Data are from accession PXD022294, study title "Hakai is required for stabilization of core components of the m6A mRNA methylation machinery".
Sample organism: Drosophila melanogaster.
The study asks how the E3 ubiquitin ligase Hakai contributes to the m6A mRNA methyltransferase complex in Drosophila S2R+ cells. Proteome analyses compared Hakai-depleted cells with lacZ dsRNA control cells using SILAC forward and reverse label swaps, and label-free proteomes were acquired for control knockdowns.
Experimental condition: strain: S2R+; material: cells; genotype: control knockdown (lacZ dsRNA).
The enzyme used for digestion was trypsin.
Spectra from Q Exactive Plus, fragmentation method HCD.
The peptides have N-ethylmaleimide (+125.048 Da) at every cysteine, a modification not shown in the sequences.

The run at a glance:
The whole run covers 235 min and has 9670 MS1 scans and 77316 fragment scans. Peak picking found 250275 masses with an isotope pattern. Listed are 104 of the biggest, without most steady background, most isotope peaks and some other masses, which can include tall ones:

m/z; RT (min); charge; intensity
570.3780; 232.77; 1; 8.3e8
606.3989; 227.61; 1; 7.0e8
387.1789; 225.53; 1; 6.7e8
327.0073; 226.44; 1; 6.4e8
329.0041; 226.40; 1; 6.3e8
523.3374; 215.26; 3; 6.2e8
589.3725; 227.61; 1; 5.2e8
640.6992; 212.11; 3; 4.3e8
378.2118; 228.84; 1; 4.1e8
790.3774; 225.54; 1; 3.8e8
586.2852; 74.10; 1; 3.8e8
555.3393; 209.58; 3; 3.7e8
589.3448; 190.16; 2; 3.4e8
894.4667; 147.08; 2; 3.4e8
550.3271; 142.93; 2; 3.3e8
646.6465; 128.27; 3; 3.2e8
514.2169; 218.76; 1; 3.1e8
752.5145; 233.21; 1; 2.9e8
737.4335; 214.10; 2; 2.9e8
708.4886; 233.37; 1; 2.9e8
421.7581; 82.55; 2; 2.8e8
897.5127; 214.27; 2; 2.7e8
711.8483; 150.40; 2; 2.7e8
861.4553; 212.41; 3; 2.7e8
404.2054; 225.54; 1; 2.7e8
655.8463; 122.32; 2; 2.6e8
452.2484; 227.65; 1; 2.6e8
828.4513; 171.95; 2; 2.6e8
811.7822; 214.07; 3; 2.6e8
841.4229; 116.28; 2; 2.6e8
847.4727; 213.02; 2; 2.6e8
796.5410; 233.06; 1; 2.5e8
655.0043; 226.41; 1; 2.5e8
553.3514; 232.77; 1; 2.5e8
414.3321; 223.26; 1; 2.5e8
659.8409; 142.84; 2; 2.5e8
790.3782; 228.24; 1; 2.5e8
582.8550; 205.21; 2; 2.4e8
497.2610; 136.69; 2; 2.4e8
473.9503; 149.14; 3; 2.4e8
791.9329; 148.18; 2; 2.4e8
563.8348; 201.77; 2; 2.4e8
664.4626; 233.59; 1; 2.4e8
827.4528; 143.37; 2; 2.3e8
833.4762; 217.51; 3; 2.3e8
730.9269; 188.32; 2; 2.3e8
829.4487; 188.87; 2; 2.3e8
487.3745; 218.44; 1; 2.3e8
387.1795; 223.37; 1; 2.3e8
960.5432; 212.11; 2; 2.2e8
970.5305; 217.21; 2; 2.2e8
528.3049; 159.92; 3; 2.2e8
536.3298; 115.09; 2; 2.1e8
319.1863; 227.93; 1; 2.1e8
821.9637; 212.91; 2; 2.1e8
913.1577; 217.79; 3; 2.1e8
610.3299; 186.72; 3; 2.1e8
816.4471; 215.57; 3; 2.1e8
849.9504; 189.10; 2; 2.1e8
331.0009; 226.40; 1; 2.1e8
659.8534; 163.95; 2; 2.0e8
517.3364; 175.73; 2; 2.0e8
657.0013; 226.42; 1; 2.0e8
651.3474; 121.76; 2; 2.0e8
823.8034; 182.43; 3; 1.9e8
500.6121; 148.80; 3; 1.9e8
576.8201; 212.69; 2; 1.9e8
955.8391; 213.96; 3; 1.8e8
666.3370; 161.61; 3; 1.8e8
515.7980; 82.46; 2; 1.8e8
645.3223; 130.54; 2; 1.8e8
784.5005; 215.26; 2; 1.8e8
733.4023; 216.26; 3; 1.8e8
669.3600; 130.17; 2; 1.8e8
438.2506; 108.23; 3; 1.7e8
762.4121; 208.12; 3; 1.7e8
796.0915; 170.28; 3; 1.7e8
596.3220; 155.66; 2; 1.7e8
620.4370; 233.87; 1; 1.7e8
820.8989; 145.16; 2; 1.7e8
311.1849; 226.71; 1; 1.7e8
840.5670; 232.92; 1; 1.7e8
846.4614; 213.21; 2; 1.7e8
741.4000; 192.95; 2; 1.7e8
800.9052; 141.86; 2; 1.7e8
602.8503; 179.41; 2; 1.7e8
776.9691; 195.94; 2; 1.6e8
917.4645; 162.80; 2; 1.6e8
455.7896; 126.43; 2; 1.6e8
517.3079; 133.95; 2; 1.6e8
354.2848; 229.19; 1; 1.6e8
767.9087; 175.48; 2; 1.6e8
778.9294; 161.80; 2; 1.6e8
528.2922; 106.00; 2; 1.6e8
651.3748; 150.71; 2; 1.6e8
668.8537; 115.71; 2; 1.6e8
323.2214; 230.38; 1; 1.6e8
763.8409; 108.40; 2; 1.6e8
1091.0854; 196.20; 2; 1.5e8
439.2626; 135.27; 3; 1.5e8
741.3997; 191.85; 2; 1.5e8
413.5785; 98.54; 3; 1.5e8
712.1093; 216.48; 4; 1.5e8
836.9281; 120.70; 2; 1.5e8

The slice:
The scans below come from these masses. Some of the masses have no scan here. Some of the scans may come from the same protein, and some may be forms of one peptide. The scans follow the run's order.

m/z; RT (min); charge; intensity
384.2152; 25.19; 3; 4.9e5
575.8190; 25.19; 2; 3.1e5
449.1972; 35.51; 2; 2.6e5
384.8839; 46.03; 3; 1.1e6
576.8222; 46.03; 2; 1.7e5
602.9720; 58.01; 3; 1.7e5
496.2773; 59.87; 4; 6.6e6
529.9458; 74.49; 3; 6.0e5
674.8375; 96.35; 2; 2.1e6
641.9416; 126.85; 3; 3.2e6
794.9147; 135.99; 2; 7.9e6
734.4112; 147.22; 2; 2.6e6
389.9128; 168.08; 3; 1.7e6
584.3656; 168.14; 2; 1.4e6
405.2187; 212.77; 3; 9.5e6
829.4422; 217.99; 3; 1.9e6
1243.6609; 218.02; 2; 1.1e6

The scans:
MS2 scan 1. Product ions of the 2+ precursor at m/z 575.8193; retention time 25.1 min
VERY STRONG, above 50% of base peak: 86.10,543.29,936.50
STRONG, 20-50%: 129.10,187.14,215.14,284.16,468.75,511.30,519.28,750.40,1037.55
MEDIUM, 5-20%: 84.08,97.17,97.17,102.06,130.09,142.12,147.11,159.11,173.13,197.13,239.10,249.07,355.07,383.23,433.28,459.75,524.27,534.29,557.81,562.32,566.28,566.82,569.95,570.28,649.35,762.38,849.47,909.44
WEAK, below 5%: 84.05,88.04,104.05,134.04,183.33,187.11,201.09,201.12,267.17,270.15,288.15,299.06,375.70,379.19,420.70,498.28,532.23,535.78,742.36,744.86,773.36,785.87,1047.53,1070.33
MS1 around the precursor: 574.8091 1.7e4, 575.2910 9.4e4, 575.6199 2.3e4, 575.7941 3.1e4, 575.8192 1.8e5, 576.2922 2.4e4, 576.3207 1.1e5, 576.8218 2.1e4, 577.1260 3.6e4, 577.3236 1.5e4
Peptide call: ITSVTSEASKK, 0.99
Peak identities:
m/z 86.10: imm. L/I
m/z 936.50: y9
m/z 750.40: y7
m/z 215.14: b2
m/z 187.14: a2
m/z 519.28: y10^2
m/z 468.75: y9^2
m/z 129.10: y1-18
m/z 284.16: b3-18
m/z 1037.55: y10
m/z 84.08: imm. K-17
m/z 147.11: y1
m/z 649.35: y6
m/z 459.75: y9-18^2
m/z 849.47: y8
m/z 173.13: internal VT-28
m/z 130.09: y1-17
m/z 197.13: b2-18
m/z 159.11: internal SV-28
m/z 566.82: p-18^2
m/z 383.23: b4-18
m/z 562.32: y5
m/z 433.28: y4
m/z 102.06: imm. E
m/z 84.05: imm. E-18
m/z 375.70: y7^2
m/z 270.15: internal TSV-18
m/z 201.12: internal VT
m/z 201.09: internal EA
m/z 288.15: internal TSV
m/z 187.11: internal SV

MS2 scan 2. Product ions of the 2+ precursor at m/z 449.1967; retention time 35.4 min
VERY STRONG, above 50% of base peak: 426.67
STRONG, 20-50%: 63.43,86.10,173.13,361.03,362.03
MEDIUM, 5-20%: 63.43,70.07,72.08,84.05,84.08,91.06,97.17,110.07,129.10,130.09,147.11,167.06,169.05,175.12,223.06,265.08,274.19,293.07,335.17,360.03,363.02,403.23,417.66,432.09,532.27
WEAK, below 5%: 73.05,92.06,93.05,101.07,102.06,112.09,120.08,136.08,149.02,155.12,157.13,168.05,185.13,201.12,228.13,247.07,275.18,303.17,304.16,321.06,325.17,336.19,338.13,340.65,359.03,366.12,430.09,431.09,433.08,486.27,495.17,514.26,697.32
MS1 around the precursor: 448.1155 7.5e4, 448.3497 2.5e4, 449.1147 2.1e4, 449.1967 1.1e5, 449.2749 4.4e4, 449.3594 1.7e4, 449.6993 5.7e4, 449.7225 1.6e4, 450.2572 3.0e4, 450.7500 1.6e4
Peptide call: no confident match

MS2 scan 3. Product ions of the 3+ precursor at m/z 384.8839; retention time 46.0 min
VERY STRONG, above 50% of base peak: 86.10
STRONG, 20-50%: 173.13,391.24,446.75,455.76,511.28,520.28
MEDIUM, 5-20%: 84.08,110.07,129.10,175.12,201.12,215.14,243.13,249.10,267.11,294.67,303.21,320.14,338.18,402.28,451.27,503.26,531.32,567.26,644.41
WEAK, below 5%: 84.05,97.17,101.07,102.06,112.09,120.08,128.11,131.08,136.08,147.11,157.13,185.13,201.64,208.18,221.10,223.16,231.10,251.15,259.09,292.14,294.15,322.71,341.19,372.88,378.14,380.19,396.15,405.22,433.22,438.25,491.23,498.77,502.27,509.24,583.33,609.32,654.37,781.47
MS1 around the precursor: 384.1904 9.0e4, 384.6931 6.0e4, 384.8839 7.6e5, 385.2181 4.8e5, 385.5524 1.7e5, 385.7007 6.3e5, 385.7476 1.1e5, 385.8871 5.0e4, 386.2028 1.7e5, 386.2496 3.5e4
Peptide call: LEEHLEVKR, 0.99
Peak identities:
m/z 86.10: imm. L/I
m/z 511.28: y8-18^2
m/z 520.28: y8^2
m/z 391.24: y6^2
m/z 446.75: y7-18^2
m/z 455.76: y7^2
m/z 215.14: a2
m/z 175.12: y1
m/z 644.41: y5
m/z 110.07: imm. H
m/z 531.32: y4
m/z 243.13: b2
m/z 402.28: y3
m/z 249.10: internal EH-18
m/z 84.08: imm. K-17
m/z 267.11: internal EH
m/z 303.21: y2
m/z 201.64: y3^2
m/z 396.15: internal EEH
m/z 102.06: imm. E
m/z 509.24: b4
m/z 378.14: internal EEH-18
m/z 251.15: internal HL
m/z 322.71: y5^2
m/z 781.47: y6
m/z 491.23: b4-18
m/z 84.05: imm. E-18
m/z 112.09: imm. R-17
m/z 259.09: internal EE
m/z 380.19: internal EHL
m/z 231.10: internal EE-28
m/z 223.16: internal HL-28

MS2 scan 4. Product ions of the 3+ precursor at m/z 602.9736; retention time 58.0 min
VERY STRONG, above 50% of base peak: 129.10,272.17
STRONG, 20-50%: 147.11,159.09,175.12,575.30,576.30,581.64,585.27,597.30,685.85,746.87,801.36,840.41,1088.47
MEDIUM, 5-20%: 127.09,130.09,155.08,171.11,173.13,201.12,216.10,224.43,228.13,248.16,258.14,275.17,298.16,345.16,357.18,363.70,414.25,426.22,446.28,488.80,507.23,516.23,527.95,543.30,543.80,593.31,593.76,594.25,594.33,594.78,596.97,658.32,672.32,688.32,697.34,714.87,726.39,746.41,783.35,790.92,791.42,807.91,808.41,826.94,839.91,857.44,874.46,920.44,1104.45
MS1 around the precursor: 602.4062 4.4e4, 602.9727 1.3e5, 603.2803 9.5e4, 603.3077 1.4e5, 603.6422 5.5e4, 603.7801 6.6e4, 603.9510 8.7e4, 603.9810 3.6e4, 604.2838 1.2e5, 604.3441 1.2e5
Peptide call: KWVEDM(ox)KQGQELATK, 0.99
Peak identities:
m/z 129.10: y1-18
m/z 597.30: p-17^3
m/z 746.87: y13^2
m/z 147.11: y1
m/z 581.64: p-64^3
m/z 840.41: y14^2 isotope
m/z 575.30: y10^2
m/z 159.09: imm. W
m/z 746.41: y7
m/z 130.09: y1-17
m/z 658.32: b5
m/z 839.91: y14^2
m/z 874.46: y8
m/z 808.41: y14-64^2 isotope
m/z 857.44: y8-17
m/z 807.91: y14-64^2
m/z 714.87: y13-64^2
m/z 298.16: b2-17
m/z 248.16: y2
m/z 688.32: b11^2
m/z 596.97: p-18^3
m/z 543.30: b4
m/z 697.34: y12^2
m/z 414.25: b3

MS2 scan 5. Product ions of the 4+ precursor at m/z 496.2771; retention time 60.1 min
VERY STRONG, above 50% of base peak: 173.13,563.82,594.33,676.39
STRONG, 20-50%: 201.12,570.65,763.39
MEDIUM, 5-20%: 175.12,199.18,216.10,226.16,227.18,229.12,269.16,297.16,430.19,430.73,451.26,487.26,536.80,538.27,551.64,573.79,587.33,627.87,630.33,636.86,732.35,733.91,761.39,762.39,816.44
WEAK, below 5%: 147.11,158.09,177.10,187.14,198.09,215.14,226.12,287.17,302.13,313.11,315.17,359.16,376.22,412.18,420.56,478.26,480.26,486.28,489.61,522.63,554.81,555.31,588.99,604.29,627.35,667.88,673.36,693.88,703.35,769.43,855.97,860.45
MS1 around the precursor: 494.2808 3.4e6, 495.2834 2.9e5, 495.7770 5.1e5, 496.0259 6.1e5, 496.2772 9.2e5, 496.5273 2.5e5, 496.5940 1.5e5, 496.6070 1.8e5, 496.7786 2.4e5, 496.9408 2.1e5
Peptide call: no confident match

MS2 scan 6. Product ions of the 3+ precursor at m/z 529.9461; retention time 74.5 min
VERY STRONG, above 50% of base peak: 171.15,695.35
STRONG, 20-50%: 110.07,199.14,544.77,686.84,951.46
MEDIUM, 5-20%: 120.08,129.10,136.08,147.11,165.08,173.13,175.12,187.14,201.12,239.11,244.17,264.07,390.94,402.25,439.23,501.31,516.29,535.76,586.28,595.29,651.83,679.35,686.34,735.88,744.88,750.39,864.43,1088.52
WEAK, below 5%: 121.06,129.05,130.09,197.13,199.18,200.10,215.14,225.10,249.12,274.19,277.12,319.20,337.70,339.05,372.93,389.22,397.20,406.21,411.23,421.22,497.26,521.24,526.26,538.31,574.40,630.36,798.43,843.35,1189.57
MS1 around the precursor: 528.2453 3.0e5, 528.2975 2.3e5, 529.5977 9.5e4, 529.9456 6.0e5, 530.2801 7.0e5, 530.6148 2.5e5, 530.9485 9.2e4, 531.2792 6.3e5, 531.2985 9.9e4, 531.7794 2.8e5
Peptide call: VVSLTHSNAYNQVR, 0.99
Peak identities:
m/z 171.15: a2
m/z 695.35: y12^2
m/z 951.46: y8
m/z 544.77: y9^2
m/z 199.14: b2
m/z 110.07: imm. H
m/z 686.84: y12-17^2
m/z 595.29: y10^2
m/z 686.34: y12-18^2
m/z 744.88: y13^2
m/z 864.43: y7
m/z 175.12: y1
m/z 679.35: y5
m/z 1088.52: y9
m/z 201.12: internal SL
m/z 239.11: internal TH
m/z 535.76: y9-18^2
m/z 516.29: y4
m/z 173.13: internal SL-28
m/z 136.08: imm. Y
m/z 586.28: y10-18^2
m/z 750.39: y6
m/z 651.83: y11^2
m/z 735.88: y13-18^2
m/z 402.25: y3
m/z 187.14: internal LT-28
m/z 439.23: internal SLTH
m/z 225.10: internal HS
m/z 1189.57: y10
m/z 215.14: internal LT
m/z 197.13: internal LT-18
m/z 274.19: y2

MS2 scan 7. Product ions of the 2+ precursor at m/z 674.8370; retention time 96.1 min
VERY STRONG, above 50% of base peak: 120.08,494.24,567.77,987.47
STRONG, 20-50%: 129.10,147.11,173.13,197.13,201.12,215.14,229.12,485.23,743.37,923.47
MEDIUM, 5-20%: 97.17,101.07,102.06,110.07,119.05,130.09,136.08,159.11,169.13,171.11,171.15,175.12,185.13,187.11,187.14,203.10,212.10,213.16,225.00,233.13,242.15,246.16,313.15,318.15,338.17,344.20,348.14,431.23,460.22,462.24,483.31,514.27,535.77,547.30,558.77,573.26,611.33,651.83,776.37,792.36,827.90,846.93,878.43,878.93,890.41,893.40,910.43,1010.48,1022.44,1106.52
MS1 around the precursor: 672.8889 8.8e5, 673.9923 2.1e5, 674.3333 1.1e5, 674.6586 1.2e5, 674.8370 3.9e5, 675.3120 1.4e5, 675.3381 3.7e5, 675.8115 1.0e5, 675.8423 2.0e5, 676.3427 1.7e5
Peptide call: LTFPNTPM(ox)GQAR, 0.99
Peak identities:
m/z 494.24: y9^2
m/z 567.77: y10^2
m/z 120.08: imm. F
m/z 987.47: y9
m/z 923.47: y9-64
m/z 485.23: y9-18^2
m/z 197.13: b2-18
m/z 215.14: b2
m/z 514.27: y5-64
m/z 175.12: y1
m/z 344.20: b3-18
m/z 212.10: internal PN
m/z 313.15: internal PNT
m/z 776.37: y7
m/z 187.14: a2
m/z 611.33: y6-64
m/z 890.41: y8
m/z 101.07: imm. Q
m/z 431.23: y4
m/z 558.77: y10-18^2
m/z 338.17: y6^2
m/z 462.24: y9-64^2
m/z 460.22: internal TFPN
m/z 246.16: y2
m/z 535.77: y10-64^2

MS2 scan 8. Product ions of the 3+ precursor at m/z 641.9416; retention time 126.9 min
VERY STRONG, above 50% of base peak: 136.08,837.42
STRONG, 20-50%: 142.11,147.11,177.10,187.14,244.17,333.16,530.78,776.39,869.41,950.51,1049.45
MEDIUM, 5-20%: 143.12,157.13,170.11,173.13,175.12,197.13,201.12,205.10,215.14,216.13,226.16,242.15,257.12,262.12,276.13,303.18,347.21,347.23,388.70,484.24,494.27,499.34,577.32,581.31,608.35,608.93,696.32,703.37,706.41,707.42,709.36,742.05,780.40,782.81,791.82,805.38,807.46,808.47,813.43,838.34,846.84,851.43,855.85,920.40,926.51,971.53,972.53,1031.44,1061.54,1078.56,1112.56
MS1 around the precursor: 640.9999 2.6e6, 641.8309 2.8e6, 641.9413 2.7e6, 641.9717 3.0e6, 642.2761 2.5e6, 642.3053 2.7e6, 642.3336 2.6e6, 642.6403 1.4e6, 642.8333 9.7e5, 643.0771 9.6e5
Peptide call: unidentified
Seems to contain ions of: LGKYENAVEDCTESLK, 3+, precursor 641.97. Ions: y1 147.11, y3 347.23, y5 577.32, b7 776.39, y6 805.38, y7 920.40, y8 1049.45

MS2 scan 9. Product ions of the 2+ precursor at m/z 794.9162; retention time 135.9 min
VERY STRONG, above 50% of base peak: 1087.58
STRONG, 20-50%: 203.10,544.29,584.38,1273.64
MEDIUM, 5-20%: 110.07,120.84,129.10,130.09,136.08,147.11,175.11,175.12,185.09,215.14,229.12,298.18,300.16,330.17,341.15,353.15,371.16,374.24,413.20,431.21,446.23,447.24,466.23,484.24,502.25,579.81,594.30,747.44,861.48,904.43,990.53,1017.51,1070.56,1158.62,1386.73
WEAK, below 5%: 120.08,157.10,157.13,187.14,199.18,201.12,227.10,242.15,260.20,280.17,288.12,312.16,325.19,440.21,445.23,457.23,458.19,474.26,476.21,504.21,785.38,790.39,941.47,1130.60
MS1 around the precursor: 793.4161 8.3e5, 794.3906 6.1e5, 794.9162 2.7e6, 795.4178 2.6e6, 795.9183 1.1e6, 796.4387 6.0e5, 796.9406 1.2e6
Peptide call: TTLDAPENYPINLK, 0.99
Peak identities:
m/z 1087.58: y9
m/z 584.38: y5
m/z 544.29: y9^2
m/z 203.10: b2
m/z 1273.64: y11
m/z 1158.62: y10
m/z 185.09: b2-18
m/z 298.18: b3-18
m/z 431.21: b4
m/z 484.24: b5-18
m/z 175.11: a2
m/z 229.12: internal LD
m/z 861.48: y7
m/z 129.10: y1-18
m/z 579.81: y10^2
m/z 147.11: y1
m/z 374.24: y3
m/z 747.44: y6
m/z 130.09: y1-17
m/z 1386.73: y12
m/z 330.17: internal TLD
m/z 1070.56: y9-17
m/z 990.53: y8
m/z 136.08: imm. Y
m/z 215.14: internal TL
m/z 413.20: b4-18
m/z 300.16: internal LDA
m/z 502.25: b5
m/z 341.15: internal PEN
m/z 260.20: y2
m/z 187.14: internal TL-28
m/z 227.10: internal PE
m/z 474.26: a5
m/z 201.12: internal LD-28
m/z 504.21: internal PENY
m/z 312.16: internal TLD-18
m/z 325.19: internal PIN

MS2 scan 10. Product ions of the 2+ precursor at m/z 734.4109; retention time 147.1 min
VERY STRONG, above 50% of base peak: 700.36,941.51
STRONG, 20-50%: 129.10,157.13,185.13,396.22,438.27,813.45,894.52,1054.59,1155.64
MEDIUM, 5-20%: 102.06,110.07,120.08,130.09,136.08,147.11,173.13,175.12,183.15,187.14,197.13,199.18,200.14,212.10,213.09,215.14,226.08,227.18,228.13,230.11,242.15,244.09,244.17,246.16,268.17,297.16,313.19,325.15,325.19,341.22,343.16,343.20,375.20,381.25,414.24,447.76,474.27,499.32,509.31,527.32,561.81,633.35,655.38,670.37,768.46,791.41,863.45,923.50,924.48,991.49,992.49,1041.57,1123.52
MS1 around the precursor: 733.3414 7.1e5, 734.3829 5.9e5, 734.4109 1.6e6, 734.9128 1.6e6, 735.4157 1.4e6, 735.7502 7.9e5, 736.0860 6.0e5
Peptide call: ALQTLQLPEVEAR, 0.99
Peak identities:
m/z 700.36: y6
m/z 941.51: y8
m/z 813.45: y7
m/z 1155.64: y10
m/z 1054.59: y9
m/z 396.22: b4-18
m/z 185.13: b2
m/z 157.13: a2
m/z 175.12: y1
m/z 313.19: b3
m/z 414.24: b4
m/z 212.10: internal QT-18
m/z 509.31: b5-18
m/z 246.16: y2
m/z 633.35: y11-18^2
m/z 242.15: internal LQ
m/z 187.14: internal TL-28
m/z 230.11: internal QT
m/z 325.19: internal LQT-18
m/z 924.48: y8-17
m/z 527.32: b5
m/z 215.14: internal TL
m/z 655.38: b6
m/z 474.27: y4
m/z 499.32: a5
m/z 343.20: internal LQT
m/z 375.20: y3
m/z 923.50: y8-18
m/z 768.46: b7
m/z 197.13: internal TL-18
m/z 102.06: imm. E

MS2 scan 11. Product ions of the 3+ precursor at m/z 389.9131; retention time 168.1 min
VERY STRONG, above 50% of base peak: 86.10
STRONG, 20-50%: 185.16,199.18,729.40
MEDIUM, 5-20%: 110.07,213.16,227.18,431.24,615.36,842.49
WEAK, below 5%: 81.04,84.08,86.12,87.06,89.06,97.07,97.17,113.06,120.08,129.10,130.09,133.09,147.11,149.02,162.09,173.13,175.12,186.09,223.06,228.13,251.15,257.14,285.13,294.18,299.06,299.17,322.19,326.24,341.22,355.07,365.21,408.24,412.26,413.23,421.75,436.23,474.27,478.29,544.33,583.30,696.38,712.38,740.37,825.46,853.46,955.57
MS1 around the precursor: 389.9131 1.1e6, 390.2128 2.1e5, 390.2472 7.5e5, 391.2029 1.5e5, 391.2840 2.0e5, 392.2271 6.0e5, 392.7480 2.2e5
Peptide call: LVLLNALHFK, 0.99
Peak identities:
m/z 86.10: imm. L/I
m/z 185.16: a2
m/z 199.18: internal LL-28
m/z 729.40: y6
m/z 213.16: b2
m/z 842.49: y7
m/z 431.24: y3
m/z 227.18: internal LL
m/z 615.36: y5
m/z 110.07: imm. H
m/z 544.33: y4
m/z 294.18: y2
m/z 421.75: y7^2
m/z 478.29: y8^2
m/z 436.23: internal NALH
m/z 120.08: imm. F
m/z 285.13: internal HF
m/z 147.11: y1
m/z 84.08: imm. K-17
m/z 712.38: y6-17
m/z 365.21: y6^2
m/z 130.09: y1-17
m/z 413.23: y7-17^2
m/z 129.10: y1-18
m/z 299.17: internal LNA
m/z 87.06: imm. N
m/z 228.13: internal LN
m/z 322.19: internal ALH
m/z 341.22: internal LLN
m/z 251.15: internal LH
m/z 955.57: y8
m/z 412.26: internal LLNA
m/z 326.24: b3
m/z 186.09: internal NA
m/z 825.46: y7-17
m/z 257.14: internal HF-28

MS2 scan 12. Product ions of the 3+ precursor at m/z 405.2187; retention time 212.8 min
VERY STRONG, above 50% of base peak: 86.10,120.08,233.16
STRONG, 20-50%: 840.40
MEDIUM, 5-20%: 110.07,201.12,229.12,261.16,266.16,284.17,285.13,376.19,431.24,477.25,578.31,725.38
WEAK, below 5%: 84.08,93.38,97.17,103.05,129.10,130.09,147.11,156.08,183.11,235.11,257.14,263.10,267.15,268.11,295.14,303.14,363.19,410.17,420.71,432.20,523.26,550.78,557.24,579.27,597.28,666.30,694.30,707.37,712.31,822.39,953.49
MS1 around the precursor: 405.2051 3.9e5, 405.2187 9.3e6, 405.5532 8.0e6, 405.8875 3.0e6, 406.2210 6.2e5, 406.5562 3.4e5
Peptide call: LFDRNGNIHK, 0.70
Peak identities:
m/z 120.08: imm. F
m/z 86.10: imm. L/I
m/z 233.16: a2
m/z 284.17: y2
m/z 261.16: b2
m/z 110.07: imm. H
m/z 376.19: b3
m/z 266.16: y2-18
m/z 477.25: y8^2
m/z 147.11: y1
m/z 953.49: y8
m/z 84.08: imm. K-17
m/z 235.11: internal FD-28
m/z 130.09: y1-17
m/z 263.10: internal FD
m/z 129.10: y1-18
m/z 550.78: y9^2

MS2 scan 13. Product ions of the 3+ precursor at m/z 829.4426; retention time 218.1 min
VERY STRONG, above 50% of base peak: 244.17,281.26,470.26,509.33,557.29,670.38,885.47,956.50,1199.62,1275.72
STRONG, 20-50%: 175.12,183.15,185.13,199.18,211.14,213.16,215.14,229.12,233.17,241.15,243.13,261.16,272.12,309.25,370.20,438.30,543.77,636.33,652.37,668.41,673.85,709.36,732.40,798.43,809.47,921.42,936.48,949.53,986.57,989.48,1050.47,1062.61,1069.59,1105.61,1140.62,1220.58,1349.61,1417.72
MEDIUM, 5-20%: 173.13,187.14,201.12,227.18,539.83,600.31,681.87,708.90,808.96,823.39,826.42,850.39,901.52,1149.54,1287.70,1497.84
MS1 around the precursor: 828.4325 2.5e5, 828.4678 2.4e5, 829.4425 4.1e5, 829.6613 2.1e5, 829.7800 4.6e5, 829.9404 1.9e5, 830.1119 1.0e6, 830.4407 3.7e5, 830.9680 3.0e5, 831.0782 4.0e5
Peptide call: IFLASM(ox)FYPLFAIASQLSPEPK, 0.99
Peak identities:
m/z 885.47: y8
m/z 244.17: y2
m/z 557.29: y5
m/z 470.26: y4
m/z 956.50: y9
m/z 670.38: y6
m/z 1199.62: b10
m/z 989.48: b8
m/z 261.16: b2
m/z 1069.59: y10
m/z 1417.72: b12
m/z 798.43: y7
m/z 183.15: internal PL-28
m/z 1140.62: y11
m/z 233.17: a2
m/z 211.14: internal PL
m/z 185.13: internal LA
m/z 652.37: y6-18
m/z 1287.70: y12
m/z 201.12: internal LS
m/z 173.13: internal LS-28
m/z 826.42: b7
m/z 1497.84: y14

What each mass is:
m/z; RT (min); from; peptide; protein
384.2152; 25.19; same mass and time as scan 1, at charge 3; ITSVTSEASKK; ADD1
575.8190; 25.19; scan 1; ITSVTSEASKK; ADD1
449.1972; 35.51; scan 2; unlabelled; -
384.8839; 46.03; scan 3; LEEHLEVKR; ct
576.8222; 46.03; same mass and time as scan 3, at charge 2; LEEHLEVKR; ct
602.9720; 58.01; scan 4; KWVEDM(ox)KQGQELATK; ADD1
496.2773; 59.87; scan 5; unlabelled; -
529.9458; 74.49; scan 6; VVSLTHSNAYNQVR; ADD1
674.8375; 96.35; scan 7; LTFPNTPM(ox)GQAR; ADD1
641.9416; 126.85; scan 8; unlabelled; -
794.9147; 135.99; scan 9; TTLDAPENYPINLK; Trs23
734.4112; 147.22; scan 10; ALQTLQLPEVEAR; ADD1
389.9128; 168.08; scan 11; LVLLNALHFK; Spn55B
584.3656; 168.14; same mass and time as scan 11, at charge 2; LVLLNALHFK; Spn55B
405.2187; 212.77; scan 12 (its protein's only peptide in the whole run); LFDRNGNIHK (uncertain); Nep4, if the peptide is right (rests on one peptide)
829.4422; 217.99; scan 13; IFLASM(ox)FYPLFAIASQLSPEPK; Trs23
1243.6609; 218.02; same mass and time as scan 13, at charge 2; IFLASM(ox)FYPLFAIASQLSPEPK; Trs23

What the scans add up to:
- Scans 1, 4, 6, 7 and 10: 5 peptides of ADD domain-containing protein 1, isoform A (ADD1, A1Z8R2). These scans cover residues 189-201, 528-539, 560-573, 678-688 and 784-798 of its 1199 residues.
- Scans 9 and 13: 2 peptides of Trafficking protein particle complex subunit (Trs23, Q9VLI9). These scans cover residues 84-97 and 109-130 of its 219 residues.